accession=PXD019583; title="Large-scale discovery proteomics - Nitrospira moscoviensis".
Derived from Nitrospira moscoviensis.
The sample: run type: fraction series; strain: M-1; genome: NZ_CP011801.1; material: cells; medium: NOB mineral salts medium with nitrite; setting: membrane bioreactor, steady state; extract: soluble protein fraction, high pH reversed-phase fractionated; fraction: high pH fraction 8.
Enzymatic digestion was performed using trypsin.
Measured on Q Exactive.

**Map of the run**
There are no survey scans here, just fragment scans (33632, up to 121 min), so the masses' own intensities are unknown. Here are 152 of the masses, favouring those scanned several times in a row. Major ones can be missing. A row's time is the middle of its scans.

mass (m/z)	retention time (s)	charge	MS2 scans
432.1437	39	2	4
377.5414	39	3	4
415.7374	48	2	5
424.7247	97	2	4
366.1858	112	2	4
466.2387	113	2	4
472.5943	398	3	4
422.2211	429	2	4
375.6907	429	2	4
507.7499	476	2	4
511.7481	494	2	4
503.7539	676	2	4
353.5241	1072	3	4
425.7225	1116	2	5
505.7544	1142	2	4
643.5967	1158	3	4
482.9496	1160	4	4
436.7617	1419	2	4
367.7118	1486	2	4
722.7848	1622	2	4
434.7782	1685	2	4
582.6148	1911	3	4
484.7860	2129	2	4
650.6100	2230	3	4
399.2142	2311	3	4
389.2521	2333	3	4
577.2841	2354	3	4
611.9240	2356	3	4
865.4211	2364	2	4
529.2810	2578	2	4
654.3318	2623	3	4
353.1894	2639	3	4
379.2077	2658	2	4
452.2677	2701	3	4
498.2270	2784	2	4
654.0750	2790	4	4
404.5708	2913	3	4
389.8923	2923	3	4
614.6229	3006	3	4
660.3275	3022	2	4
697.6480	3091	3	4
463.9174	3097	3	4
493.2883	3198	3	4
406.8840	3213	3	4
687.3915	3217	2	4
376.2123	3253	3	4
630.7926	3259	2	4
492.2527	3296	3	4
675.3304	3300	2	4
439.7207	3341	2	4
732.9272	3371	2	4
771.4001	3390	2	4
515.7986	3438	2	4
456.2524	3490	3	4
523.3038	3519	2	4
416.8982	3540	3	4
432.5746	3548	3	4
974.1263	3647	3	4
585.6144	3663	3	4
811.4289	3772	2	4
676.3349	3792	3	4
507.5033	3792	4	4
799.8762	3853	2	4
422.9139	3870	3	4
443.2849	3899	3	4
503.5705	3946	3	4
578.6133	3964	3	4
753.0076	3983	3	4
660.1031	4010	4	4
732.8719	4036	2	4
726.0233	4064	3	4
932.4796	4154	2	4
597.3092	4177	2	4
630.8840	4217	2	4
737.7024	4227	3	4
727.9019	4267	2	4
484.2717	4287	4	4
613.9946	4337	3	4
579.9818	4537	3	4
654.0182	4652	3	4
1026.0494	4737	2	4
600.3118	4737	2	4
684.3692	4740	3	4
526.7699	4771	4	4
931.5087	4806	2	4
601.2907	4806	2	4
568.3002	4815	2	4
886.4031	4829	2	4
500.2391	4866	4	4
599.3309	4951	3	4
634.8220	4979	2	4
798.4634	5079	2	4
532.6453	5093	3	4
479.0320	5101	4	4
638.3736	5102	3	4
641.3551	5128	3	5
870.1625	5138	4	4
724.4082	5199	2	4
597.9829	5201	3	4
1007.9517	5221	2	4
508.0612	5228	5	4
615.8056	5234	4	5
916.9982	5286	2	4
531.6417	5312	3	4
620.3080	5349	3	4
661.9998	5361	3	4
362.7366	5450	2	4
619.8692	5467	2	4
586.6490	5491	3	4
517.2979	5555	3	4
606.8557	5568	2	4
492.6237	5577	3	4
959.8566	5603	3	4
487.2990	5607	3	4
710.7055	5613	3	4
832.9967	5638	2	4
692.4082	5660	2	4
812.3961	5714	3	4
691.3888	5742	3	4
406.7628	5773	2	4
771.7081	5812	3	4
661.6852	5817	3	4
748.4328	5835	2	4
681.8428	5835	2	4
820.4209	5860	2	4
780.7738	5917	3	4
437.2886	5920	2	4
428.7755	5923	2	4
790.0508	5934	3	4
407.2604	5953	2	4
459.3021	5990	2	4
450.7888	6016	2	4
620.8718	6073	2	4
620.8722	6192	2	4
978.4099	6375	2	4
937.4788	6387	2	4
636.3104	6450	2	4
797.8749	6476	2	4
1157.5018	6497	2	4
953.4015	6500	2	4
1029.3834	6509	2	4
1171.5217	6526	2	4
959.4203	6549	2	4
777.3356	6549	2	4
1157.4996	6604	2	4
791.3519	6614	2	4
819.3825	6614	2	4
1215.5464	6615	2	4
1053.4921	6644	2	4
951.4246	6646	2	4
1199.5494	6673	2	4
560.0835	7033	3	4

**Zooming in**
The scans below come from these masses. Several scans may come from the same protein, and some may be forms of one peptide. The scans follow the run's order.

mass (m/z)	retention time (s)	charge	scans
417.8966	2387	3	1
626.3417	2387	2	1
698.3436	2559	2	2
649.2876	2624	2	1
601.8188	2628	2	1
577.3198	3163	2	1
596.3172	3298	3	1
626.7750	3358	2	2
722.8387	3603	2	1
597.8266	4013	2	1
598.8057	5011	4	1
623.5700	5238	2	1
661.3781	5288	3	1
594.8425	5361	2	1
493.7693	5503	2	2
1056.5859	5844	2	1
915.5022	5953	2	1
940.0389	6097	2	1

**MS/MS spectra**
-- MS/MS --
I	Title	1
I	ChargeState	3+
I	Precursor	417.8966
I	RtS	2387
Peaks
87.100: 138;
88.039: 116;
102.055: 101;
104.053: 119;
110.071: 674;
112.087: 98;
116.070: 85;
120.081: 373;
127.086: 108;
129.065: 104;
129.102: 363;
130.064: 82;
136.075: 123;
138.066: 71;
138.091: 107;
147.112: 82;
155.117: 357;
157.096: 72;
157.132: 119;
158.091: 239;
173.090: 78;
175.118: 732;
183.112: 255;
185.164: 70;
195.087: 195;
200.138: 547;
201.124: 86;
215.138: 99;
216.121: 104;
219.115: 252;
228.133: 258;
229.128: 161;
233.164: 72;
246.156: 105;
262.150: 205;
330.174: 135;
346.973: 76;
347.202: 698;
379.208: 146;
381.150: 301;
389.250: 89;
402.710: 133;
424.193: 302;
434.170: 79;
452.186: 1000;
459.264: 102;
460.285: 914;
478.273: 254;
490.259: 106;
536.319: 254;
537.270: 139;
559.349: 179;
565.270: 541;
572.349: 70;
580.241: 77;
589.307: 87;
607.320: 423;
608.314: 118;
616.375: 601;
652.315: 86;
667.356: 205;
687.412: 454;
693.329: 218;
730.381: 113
Best candidate: HGADAIAGVITAR
Est. probability: 99%
Protein: Putative NADH-quinone oxidoreductase, subunit G (NITMOv2_0163, A0A0K2G6N0)
Explained peaks:
  88.04 immonium D
  110.07 immonium H
  112.09 immonium R-17
  129.07 internal-GA
  129.10 internal-GV-28
  157.10 internal-GV
  158.09 y1-17
  173.09 internal-TA
  175.12 y1
  195.09 b2
  215.14 internal-IT
  228.13 internal-AGV
  229.13 y2-17
  246.16 y2
  330.17 y3-17
  347.20 y3
  381.15 b4
  424.19 a5
  452.19 b5
  460.29 y4
  559.35 y5
  565.27 b6
  616.38 y6
  687.41 y7
  693.33 b8

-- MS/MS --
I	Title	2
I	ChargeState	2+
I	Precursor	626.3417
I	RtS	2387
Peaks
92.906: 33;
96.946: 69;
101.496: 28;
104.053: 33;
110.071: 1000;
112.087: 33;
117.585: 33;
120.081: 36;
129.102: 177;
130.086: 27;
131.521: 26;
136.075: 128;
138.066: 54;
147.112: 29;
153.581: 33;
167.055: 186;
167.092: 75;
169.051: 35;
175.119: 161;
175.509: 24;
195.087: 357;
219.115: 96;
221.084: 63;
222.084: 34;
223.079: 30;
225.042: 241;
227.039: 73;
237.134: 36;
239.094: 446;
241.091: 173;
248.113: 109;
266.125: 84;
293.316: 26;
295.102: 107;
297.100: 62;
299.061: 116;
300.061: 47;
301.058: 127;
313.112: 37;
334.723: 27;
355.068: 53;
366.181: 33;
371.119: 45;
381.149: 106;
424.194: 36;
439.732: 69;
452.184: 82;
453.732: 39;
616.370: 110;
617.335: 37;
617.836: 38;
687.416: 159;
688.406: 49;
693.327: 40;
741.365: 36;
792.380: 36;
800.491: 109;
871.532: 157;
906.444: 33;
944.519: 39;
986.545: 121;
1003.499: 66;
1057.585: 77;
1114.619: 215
Same neutral mass as scan 1, in a different charge state and at about the same time. Recurring here: scan 1's b2, b4, b5, b8, y1, y6 and y7.
Best candidate: HGADAIAGVITAR
Est. probability: 99%
Protein: Putative NADH-quinone oxidoreductase, subunit G (NITMOv2_0163, A0A0K2G6N0)
Explained peaks:
  110.07 immonium H
  112.09 immonium R-17
  167.09 a2
  175.12 y1
  195.09 b2
  248.11 b3-18
  266.13 b3
  381.15 b4
  424.19 a5
  452.18 b5
  616.37 y6
  617.34 p-18(2+)
  617.84 p-17(2+)
  687.42 y7
  693.33 b8
  792.38 b9
  800.49 y8
  871.53 y9
  986.55 y10
  1057.59 y11
  1114.62 y12

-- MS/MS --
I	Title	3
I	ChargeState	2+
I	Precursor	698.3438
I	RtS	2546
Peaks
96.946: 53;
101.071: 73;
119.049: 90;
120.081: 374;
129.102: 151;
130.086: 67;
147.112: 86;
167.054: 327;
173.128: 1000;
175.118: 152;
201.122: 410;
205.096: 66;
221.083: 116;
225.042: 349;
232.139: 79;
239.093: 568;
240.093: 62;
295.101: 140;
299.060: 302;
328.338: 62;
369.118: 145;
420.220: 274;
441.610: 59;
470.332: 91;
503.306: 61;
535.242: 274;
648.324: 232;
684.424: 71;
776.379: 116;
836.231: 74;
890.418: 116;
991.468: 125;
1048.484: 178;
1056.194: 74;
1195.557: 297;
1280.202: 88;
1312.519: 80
Best candidate: TVFGTNQLDSSAR
Est. probability: 99%
Protein: Putative NADH-quinone oxidoreductase, subunit G (NITMOv2_0163, A0A0K2G6N0)
Explained peaks:
  101.07 immonium Q
  120.08 immonium F
  173.13 a2
  175.12 y1
  201.12 b2
  205.10 internal-FG
  420.22 y4
  535.24 y5
  648.32 y6
  776.38 y7
  890.42 y8
  991.47 y9
  1048.48 y10
  1195.56 y11

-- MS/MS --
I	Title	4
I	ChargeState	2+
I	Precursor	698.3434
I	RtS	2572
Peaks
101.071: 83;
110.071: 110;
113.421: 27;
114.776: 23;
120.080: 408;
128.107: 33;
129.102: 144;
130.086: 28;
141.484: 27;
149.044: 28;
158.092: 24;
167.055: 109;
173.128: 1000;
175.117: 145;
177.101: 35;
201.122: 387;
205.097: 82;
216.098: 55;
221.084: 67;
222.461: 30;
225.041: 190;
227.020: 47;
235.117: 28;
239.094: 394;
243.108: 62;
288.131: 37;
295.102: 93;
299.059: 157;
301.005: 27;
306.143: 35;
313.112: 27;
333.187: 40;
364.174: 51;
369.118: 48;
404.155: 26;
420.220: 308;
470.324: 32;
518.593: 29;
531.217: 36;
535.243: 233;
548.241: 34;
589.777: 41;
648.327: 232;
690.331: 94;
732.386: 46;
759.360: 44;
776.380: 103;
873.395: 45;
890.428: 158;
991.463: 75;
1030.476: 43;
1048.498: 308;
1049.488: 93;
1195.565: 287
The same precursor as scan 3 and at about the same time. Recurring here: that scan's y1, y4, y5, y6, y7, y8, y10 and y11.
Best candidate: TVFGTNQLDSSAR
Est. probability: 99%
Protein: Putative NADH-quinone oxidoreductase, subunit G (NITMOv2_0163, A0A0K2G6N0)
Explained peaks:
  101.07 immonium Q
  120.08 immonium F
  158.09 y1-17
  173.13 a2
  175.12 y1
  177.10 internal-FG-28
  201.12 b2
  205.10 internal-FG
  216.10 internal-TN
  243.11 internal-NQ
  288.13 internal-FGT-18
  306.14 internal-FGT
  333.19 y3
  420.22 y4
  535.24 y5
  589.78 y11-17(2+)
  648.33 y6
  759.36 y7-17
  776.38 y7
  873.40 y8-17
  890.43 y8
  1030.48 y10-18
  1048.50 y10
  1195.57 y11

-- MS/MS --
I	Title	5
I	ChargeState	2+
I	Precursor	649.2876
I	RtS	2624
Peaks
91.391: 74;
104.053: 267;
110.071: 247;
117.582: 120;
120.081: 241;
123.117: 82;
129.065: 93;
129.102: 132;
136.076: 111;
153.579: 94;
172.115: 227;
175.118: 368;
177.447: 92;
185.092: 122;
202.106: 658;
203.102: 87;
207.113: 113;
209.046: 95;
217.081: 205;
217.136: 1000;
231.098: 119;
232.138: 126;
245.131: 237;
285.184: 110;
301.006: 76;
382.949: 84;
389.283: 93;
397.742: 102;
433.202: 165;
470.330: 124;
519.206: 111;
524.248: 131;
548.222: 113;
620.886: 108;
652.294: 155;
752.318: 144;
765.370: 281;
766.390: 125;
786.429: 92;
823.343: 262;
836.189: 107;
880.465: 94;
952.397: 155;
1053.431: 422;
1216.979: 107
Best candidate: MITEAGFDEER
Est. probability: 99%
Protein: Putative CRISPR-associated protein Cas8a1/Csx13 (NITMOv2_1505, A0A0K2GAE4)
Explained peaks:
  104.05 immonium M
  120.08 immonium F
  129.07 internal-AG
  175.12 y1
  203.10 internal-TE-28
  217.14 a2
  231.10 internal-TE
  245.13 b2
  433.20 y3
  752.32 y6
  952.40 y8

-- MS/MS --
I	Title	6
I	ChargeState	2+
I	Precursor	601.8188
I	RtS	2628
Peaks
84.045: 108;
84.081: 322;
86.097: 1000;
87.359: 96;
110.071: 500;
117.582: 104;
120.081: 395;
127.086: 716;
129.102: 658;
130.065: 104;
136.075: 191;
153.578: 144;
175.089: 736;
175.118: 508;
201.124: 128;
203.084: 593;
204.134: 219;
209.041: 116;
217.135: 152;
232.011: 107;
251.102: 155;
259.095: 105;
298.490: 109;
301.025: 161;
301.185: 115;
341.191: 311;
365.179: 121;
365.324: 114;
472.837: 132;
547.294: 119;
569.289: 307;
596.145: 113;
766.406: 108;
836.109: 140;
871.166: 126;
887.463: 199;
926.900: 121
Best candidate: AMLGTFLQHGK
Est. probability: 90%
Protein: Putative CRISPR-associated protein Cas8a1/Csx13 (NITMOv2_1505, A0A0K2GAE4)
Explained peaks:
  84.05 immonium Q-17
  84.08 immonium K-17
  86.10 immonium L/I
  110.07 immonium H
  120.08 immonium F
  129.10 y1-18
  175.09 a2
  203.08 b2
  204.13 y2
  341.19 y3
  887.46 y8

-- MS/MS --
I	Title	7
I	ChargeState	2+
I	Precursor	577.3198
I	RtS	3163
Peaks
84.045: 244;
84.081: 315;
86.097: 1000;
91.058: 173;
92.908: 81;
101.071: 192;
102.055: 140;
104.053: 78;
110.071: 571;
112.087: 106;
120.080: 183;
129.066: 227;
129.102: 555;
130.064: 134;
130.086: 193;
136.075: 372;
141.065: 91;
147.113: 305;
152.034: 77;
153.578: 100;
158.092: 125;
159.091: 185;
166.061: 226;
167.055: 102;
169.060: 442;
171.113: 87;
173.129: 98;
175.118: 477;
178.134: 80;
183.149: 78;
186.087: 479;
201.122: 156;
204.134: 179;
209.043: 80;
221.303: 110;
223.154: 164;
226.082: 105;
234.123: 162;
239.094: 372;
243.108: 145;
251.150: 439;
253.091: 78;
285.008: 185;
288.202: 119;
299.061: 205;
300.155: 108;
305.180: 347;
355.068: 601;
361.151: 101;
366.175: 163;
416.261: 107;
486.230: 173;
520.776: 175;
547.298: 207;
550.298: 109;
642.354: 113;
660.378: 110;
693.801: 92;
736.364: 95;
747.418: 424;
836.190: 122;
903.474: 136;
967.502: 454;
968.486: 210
Best candidate: LHDLAWITGK
Est. probability: 99%
Protein: Putative NADH-quinone oxidoreductase, subunit G (NITMOv2_0163, A0A0K2G6N0)
Explained peaks:
  84.08 immonium K-17
  86.10 immonium L/I
  110.07 immonium H
  129.10 y1-18
  130.09 y1-17
  147.11 y1
  159.09 immonium W
  204.13 y2
  223.15 a2
  251.15 b2
  300.16 internal-DLA
  305.18 y3
  366.18 b3
  486.23 internal-DLAW
  520.78 y9(2+)
  550.30 b5
  736.36 b6
Probably mixed in: GQGYSLMQLR (2+, m/z 576.79): y1 175.12, b2 186.09, b3 243.11, y2 288.20, y3 416.26, y4 547.30, y5 660.38, y6 747.42, y8 967.50

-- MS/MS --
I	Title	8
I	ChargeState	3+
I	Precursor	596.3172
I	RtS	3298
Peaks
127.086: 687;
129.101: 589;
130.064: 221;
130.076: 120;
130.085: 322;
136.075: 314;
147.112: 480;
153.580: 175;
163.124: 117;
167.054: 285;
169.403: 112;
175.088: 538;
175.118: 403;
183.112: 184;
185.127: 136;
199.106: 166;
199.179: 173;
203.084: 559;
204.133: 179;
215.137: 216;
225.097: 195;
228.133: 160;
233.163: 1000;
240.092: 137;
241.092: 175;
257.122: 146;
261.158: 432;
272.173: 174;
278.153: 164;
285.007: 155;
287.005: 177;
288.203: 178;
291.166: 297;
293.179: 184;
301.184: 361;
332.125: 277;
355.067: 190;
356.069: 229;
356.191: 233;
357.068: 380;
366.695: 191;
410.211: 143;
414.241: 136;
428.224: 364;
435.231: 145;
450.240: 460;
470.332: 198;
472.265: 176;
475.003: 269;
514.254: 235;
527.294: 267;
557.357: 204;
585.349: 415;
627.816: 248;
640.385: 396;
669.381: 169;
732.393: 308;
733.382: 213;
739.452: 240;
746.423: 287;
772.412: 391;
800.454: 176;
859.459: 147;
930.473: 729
Best candidate: RPFALM[+15.9949]MGQVLVHSGK
Est. probability: 95%
Protein: Putative NADH-quinone oxidoreductase, subunit G (NITMOv2_0163, A0A0K2G6N0)
Explained peaks:
  129.10 y1-18
  130.09 y1-17
  147.11 y1
  204.13 y2
  291.17 y3
  293.18 b5(2+)
  366.70 b6(2+)
  410.21 y4-18
  428.22 y4
  472.27 b4
  527.29 y5
  557.36 a5
  585.35 b5
  640.39 y6
  732.39 b6
  739.45 y7

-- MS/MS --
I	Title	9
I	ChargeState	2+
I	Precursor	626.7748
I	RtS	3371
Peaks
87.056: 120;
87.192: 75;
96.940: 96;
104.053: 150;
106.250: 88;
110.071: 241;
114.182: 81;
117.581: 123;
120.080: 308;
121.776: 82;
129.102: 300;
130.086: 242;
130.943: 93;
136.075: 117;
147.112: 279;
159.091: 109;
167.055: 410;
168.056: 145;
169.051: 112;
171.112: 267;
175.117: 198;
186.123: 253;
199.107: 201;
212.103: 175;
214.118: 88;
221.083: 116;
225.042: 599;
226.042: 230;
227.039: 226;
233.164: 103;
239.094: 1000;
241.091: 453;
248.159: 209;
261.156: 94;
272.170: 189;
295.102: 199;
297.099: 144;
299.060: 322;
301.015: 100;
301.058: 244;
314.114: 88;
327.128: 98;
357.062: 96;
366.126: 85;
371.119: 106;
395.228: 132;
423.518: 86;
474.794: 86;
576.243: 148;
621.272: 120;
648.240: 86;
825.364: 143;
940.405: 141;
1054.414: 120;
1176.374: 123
Best candidate: TPNDWEDFTK
Est. probability: 99%
Protein: Putative NADH-quinone oxidoreductase, subunit G (NITMOv2_0163, A0A0K2G6N0)
Explained peaks:
  87.06 immonium N
  120.08 immonium F
  129.10 y1-18
  130.09 y1-17
  147.11 y1
  159.09 immonium W
  171.11 a2
  199.11 b2
  248.16 y2
  327.13 internal-PND
  395.23 y3
  576.24 y9(2+)
  825.36 y6
  940.41 y7

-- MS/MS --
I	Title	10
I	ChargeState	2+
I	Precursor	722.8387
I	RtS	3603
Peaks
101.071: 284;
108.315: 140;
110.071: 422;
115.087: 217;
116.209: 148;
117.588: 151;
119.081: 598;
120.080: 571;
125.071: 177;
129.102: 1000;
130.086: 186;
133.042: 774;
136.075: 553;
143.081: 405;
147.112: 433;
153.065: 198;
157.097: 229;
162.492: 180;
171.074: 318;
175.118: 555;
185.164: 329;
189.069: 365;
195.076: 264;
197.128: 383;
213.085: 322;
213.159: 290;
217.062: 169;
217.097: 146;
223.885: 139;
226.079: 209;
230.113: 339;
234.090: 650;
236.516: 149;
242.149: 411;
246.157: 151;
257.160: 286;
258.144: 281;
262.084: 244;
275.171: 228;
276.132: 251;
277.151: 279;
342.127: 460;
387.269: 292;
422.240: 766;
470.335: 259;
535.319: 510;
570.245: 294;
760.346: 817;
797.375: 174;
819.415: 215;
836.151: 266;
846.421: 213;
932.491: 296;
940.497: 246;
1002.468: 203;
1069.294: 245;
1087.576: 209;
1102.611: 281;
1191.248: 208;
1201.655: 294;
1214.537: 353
Best candidate: C[+57.0215]TNEELYLFQK
Est. probability: 99%
Protein: Putative NADH-quinone oxidoreductase, subunit G (NITMOv2_0163, A0A0K2G6N0)
Explained peaks:
  101.07 immonium Q
  120.08 immonium F
  129.10 y1-18
  130.09 y1-17
  133.04 a1
  136.08 immonium Y
  147.11 y1
  234.09 a2
  257.16 y2-18
  258.14 y2-17
  262.08 b2
  275.17 y2
  422.24 y3
  535.32 y4
  940.50 y7

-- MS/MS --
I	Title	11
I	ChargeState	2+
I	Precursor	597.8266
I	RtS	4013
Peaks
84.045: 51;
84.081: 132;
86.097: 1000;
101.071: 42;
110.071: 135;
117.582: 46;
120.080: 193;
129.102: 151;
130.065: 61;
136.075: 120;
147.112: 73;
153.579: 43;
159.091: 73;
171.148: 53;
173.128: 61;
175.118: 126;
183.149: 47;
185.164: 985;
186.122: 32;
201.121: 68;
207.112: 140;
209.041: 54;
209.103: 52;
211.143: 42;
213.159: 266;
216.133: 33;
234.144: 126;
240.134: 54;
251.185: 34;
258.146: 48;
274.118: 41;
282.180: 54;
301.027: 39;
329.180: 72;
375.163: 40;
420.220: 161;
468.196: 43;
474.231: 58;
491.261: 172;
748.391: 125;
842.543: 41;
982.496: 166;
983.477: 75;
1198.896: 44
Best candidate: VISFGTVAWSK
Est. probability: 99%
Protein: Putative CRISPR-associated protein Cas8a1/Csx13 (NITMOv2_1505, A0A0K2GAE4)
Explained peaks:
  84.08 immonium K-17
  86.10 immonium L/I
  120.08 immonium F
  129.10 y1-18
  147.11 y1
  159.09 immonium W
  173.13 internal-IS-28
  185.16 a2
  201.12 internal-IS
  213.16 b2
  216.13 y2-18
  234.14 y2
  240.13 internal-GTV-18
  258.15 internal-GTV
  274.12 internal-WS
  282.18 b3-18
  329.18 internal-GTVA
  420.22 y3
  474.23 y4-17
  491.26 y4
  748.39 y7
  982.50 y9

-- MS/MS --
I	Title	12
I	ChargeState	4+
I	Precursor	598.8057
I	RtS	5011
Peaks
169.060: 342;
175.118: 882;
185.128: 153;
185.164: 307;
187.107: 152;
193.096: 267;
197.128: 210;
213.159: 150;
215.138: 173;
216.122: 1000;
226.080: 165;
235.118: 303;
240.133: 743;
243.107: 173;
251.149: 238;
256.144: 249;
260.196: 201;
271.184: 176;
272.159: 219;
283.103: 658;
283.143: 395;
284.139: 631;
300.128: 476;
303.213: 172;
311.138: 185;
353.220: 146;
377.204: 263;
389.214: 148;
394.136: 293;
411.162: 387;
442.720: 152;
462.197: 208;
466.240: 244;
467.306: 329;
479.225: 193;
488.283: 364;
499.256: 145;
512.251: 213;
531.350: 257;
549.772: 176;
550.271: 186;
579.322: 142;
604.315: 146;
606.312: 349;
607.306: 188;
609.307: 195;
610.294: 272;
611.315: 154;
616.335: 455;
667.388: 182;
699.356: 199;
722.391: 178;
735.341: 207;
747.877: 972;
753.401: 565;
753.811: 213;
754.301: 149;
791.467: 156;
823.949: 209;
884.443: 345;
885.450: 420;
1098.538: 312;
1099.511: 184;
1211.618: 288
Best candidate: EGNQLVEKPWLDVMHQVVDR
Est. probability: 99%
Protein: Putative NADH-quinone oxidoreductase, subunit G (NITMOv2_0163, A0A0K2G6N0)
Explained peaks:
  169.06 b2-18
  175.12 y1
  283.10 b3-18
  300.13 internal-GNQ
  377.20 y6(2+)
  389.21 y3
  411.16 b4-18
  442.72 y7(2+)
  488.28 y4
  512.25 internal-PWLD
  549.77 y9(2+)
  550.27 y9(2+) isotope
  606.31 y10(2+)
  611.32 internal-PWLDV
  616.34 y5
  699.36 y11(2+)
  747.88 y12(2+)
  753.40 y6
  884.44 y7
  1098.54 y9
  1211.62 y10

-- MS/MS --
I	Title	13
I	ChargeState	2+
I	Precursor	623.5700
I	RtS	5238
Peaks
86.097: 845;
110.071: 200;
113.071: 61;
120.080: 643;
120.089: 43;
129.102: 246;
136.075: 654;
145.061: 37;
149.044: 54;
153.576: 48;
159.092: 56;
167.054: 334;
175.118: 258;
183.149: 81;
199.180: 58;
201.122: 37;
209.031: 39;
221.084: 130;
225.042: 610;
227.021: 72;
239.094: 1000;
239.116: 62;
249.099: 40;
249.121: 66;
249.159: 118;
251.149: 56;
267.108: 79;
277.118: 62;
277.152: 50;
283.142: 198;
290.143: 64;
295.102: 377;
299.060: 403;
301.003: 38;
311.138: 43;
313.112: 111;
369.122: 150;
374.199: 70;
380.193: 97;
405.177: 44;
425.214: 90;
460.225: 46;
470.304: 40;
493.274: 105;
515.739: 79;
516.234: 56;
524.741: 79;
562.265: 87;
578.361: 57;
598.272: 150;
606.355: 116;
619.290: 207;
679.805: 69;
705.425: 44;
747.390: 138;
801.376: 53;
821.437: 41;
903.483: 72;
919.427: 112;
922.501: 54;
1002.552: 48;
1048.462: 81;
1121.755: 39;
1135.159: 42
Best candidate: unknown

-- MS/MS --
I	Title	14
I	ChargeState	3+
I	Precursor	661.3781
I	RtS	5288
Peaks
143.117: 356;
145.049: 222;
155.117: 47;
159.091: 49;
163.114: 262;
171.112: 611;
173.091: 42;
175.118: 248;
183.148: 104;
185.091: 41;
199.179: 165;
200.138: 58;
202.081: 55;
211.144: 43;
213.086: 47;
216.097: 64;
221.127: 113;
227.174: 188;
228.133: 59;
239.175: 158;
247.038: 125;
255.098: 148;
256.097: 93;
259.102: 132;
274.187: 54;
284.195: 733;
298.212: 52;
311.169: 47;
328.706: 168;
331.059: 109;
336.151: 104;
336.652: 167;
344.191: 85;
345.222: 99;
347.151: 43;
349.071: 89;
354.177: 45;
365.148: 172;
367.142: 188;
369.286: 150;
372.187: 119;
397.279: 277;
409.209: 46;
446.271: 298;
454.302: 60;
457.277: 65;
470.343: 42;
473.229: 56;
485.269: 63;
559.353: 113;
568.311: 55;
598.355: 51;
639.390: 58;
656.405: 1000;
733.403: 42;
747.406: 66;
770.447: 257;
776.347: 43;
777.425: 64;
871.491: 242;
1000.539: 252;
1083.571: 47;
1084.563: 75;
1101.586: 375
Best candidate: AVLLIGSNITETNPLTAVR
Est. probability: 99%
Protein: Putative NADH-quinone oxidoreductase, subunit G (NITMOv2_0163, A0A0K2G6N0)
Explained peaks:
  143.12 a2
  171.11 b2
  173.09 internal-TA
  175.12 y1
  183.15 internal-PL-28
  199.18 internal-LL-28
  200.14 internal-NI-28
  202.08 internal-SN
  211.14 internal-PL
  216.10 internal-TN
  227.17 internal-LL
  228.13 internal-NI
  259.10 internal-GSN
  274.19 y2
  284.20 b3
  328.71 y6(2+)
  345.22 y3
  369.29 a4
  372.19 internal-IGSN
  397.28 b4
  446.27 y4
  559.35 y5
  656.41 y6
  770.45 y7
  871.49 y8
  1000.54 y9
  1083.57 y10-18
  1084.56 y10-17
  1101.59 y10

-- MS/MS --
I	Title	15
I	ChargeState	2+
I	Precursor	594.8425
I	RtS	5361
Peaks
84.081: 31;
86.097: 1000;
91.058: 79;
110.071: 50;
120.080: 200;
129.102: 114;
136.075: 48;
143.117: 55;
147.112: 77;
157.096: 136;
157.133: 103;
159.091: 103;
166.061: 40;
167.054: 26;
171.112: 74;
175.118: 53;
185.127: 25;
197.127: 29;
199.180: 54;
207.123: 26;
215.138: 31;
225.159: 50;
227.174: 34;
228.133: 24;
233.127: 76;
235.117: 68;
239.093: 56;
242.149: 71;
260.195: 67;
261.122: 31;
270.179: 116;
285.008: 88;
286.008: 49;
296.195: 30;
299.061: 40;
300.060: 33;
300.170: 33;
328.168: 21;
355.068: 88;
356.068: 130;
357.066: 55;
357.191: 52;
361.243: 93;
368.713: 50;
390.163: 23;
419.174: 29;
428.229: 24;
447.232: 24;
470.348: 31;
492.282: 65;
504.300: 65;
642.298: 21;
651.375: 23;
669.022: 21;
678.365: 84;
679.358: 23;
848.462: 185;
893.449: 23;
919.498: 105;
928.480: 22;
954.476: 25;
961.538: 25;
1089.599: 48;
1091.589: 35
Best candidate: VGLAGLWMTLK
Est. probability: 99%
Protein: Putative CRISPR-associated protein Cas8a1/Csx13 (NITMOv2_1505, A0A0K2GAE4)
Explained peaks:
  84.08 immonium K-17
  86.10 immonium L/I
  129.10 a2
  143.12 internal-GL-28
  147.11 y1
  157.10 b2
  157.13 internal-LA-28
  159.09 immonium W
  171.11 internal-GL
  185.13 internal-LA
  197.13 internal-TL-18
  215.14 internal-TL
  242.15 internal-GLA
  260.20 y2
  270.18 b3
  300.17 internal-LW
  357.19 internal-GLW
  361.24 y3
  419.17 internal-WMT
  428.23 internal-AGLW
  492.28 y4
  678.37 y5
  848.46 y7
  919.50 y8
  1089.60 y10

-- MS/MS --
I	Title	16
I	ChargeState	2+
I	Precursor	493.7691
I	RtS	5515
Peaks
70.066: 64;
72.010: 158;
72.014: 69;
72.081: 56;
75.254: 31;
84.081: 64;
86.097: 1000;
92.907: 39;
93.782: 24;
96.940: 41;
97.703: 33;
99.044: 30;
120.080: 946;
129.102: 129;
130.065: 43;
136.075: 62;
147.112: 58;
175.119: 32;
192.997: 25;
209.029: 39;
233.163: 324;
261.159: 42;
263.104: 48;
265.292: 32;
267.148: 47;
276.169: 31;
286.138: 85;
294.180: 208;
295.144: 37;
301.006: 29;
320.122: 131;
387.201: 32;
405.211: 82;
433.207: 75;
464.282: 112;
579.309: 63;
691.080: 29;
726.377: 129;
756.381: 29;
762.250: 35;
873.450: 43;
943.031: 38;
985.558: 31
Best candidate: LFFDGLFK
Est. probability: 99%
Protein: Putative CRISPR-associated protein Cas8a1/Csx13 (NITMOv2_1505, A0A0K2GAE4)
Explained peaks:
  84.08 immonium K-17
  86.10 immonium L/I
  120.08 immonium F
  129.10 y1-18
  147.11 y1
  233.16 a2
  261.16 b2
  267.15 internal-FF-28
  276.17 y2-18
  286.14 internal-DGL
  294.18 y2
  295.14 internal-FF
  320.12 internal-FDG
  433.21 internal-FDGL
  464.28 y4
  579.31 y5
  726.38 y6
  873.45 y7

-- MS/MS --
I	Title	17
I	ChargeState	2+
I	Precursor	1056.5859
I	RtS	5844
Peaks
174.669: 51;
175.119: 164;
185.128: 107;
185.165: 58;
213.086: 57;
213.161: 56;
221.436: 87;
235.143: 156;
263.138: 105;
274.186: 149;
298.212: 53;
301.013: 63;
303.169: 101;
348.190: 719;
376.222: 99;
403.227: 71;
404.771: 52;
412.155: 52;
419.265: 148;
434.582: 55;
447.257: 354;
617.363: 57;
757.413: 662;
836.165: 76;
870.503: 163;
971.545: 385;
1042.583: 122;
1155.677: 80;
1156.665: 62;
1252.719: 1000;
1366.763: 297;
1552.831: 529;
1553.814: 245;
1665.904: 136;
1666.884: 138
Best candidate: ALYVIGENPLATLPASVEVR
Est. probability: 99%
Protein: Putative NADH-quinone oxidoreductase, subunit G (NITMOv2_0163, A0A0K2G6N0)
Explained peaks:
  175.12 y1
  185.13 b2
  235.14 internal-YV-28
  263.14 internal-YV
  274.19 y2
  348.19 b3
  376.22 internal-LYV
  403.23 y3
  419.27 a4
  447.26 b4
  617.36 b6
  757.41 y7
  870.50 y8
  971.55 y9
  1042.58 y10
  1155.68 y11
  1252.72 y12
  1366.76 y13
  1552.83 y15
  1665.90 y16

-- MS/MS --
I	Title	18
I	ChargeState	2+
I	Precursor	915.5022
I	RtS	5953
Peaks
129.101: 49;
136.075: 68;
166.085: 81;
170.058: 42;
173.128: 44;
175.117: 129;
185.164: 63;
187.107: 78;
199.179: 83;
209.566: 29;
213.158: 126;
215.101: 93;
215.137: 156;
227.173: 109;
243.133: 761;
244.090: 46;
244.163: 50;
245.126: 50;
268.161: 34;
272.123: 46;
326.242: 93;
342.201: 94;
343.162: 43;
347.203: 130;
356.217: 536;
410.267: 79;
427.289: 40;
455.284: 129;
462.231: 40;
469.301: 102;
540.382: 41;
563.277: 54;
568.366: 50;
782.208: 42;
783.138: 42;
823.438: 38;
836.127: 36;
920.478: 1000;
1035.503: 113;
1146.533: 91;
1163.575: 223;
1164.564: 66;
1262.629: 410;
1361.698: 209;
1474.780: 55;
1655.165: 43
Best candidate: LELLVVQDPFLTDTAR
Est. probability: 99%
Protein: Putative NADH-quinone oxidoreductase, subunit G (NITMOv2_0163, A0A0K2G6N0)
Explained peaks:
  175.12 y1
  185.16 internal-LV-28
  199.18 internal-LL-28
  213.16 internal-LV
  215.14 a2
  227.17 internal-LL
  243.13 b2
  244.09 internal-QD
  245.13 internal-PF
  326.24 internal-LLV
  343.16 internal-VQD
  347.20 y3
  356.22 b3
  455.28 internal-ELLV
  462.23 y4
  469.30 b4
  563.28 y5
  568.37 b5
  823.44 y7
  920.48 y8
  1035.50 y9
  1146.53 y10-17
  1163.58 y10
  1262.63 y11
  1361.70 y12
  1474.78 y13

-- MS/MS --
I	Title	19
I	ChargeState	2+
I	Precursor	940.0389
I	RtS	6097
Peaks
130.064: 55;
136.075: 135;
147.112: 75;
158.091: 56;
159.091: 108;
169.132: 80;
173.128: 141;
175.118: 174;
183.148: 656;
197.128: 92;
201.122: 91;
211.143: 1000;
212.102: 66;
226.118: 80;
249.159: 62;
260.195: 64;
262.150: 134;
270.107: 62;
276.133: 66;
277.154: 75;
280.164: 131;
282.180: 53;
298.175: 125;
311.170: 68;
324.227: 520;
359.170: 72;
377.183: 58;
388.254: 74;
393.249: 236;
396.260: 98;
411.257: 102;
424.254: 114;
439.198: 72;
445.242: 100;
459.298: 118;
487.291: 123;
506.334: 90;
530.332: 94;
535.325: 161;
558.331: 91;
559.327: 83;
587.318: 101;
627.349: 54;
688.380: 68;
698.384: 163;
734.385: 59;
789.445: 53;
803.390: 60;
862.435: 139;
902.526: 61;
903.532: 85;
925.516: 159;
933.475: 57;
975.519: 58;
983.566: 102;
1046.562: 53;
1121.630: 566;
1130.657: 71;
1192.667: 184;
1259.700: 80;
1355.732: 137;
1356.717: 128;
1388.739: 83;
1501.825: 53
Best candidate: SIPLLYAPVGGIYFQIK
Est. probability: 99%
Protein: Putative CRISPR-associated protein Cas8a1/Csx13 (NITMOv2_1505, A0A0K2GAE4)
Explained peaks:
  136.08 immonium Y
  147.11 y1
  173.13 a2
  201.12 b2
  260.20 y2
  280.16 b3-18
  298.18 b3
  311.17 internal-PVGG
  324.23 internal-IPL
  388.25 y3
  393.25 b4-18
  411.26 b4
  424.25 internal-PVGGI
  439.20 internal-YFQ
  445.24 internal-LYAP
  487.29 internal-PLLY
  506.33 b5-18
  535.33 y4
  587.32 internal-PVGGIY
  698.38 y5
  925.52 y8
  1121.63 y10
  1192.67 y11
  1355.73 y12

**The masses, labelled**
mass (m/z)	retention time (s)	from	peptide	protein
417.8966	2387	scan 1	HGADAIAGVITAR	Putative NADH-quinone oxidoreductase, subunit G (A0A0K2G6N0)
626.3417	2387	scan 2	HGADAIAGVITAR	Putative NADH-quinone oxidoreductase, subunit G (A0A0K2G6N0)
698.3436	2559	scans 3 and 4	TVFGTNQLDSSAR	Putative NADH-quinone oxidoreductase, subunit G (A0A0K2G6N0)
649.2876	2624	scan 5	MITEAGFDEER	Putative CRISPR-associated protein Cas8a1/Csx13 (A0A0K2GAE4)
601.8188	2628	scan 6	AMLGTFLQHGK	Putative CRISPR-associated protein Cas8a1/Csx13 (A0A0K2GAE4)
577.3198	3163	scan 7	LHDLAWITGK	Putative NADH-quinone oxidoreductase, subunit G (A0A0K2G6N0)
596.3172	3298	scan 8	RPFALM[+15.9949]MGQVLVHSGK	Putative NADH-quinone oxidoreductase, subunit G (A0A0K2G6N0)
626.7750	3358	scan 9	TPNDWEDFTK	Putative NADH-quinone oxidoreductase, subunit G (A0A0K2G6N0)
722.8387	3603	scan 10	C[+57.0215]TNEELYLFQK	Putative NADH-quinone oxidoreductase, subunit G (A0A0K2G6N0)
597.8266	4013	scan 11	VISFGTVAWSK	Putative CRISPR-associated protein Cas8a1/Csx13 (A0A0K2GAE4)
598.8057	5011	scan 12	EGNQLVEKPWLDVMHQVVDR	Putative NADH-quinone oxidoreductase, subunit G (A0A0K2G6N0)
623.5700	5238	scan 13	not assigned	-
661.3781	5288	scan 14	AVLLIGSNITETNPLTAVR	Putative NADH-quinone oxidoreductase, subunit G (A0A0K2G6N0)
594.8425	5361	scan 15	VGLAGLWMTLK	Putative CRISPR-associated protein Cas8a1/Csx13 (A0A0K2GAE4)
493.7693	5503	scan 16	LFFDGLFK	Putative CRISPR-associated protein Cas8a1/Csx13 (A0A0K2GAE4)
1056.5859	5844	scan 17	ALYVIGENPLATLPASVEVR	Putative NADH-quinone oxidoreductase, subunit G (A0A0K2G6N0)
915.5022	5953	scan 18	LELLVVQDPFLTDTAR	Putative NADH-quinone oxidoreductase, subunit G (A0A0K2G6N0)
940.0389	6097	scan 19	SIPLLYAPVGGIYFQIK	Putative CRISPR-associated protein Cas8a1/Csx13 (A0A0K2GAE4)

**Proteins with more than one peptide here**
- Scans 1, 2, 3, 4, 7, 8, 9, 10, 12, 14, 17 and 18: 10 peptides of Putative NADH-quinone oxidoreductase, subunit G (NITMOv2_0163, A0A0K2G6N0). These scans cover residues 303-322, 330-353, 357-369, 388-397, 400-418, 544-553, 629-648, 654-669 and 784-799 of its 901 residues.
- Scans 5, 6, 11, 15, 16 and 19: 6 peptides of Putative CRISPR-associated protein Cas8a1/Csx13 (NITMOv2_1505, A0A0K2GAE4). These scans cover residues 7-17, 48-55, 87-97, 180-196, 266-276 and 366-376 of its 503 residues.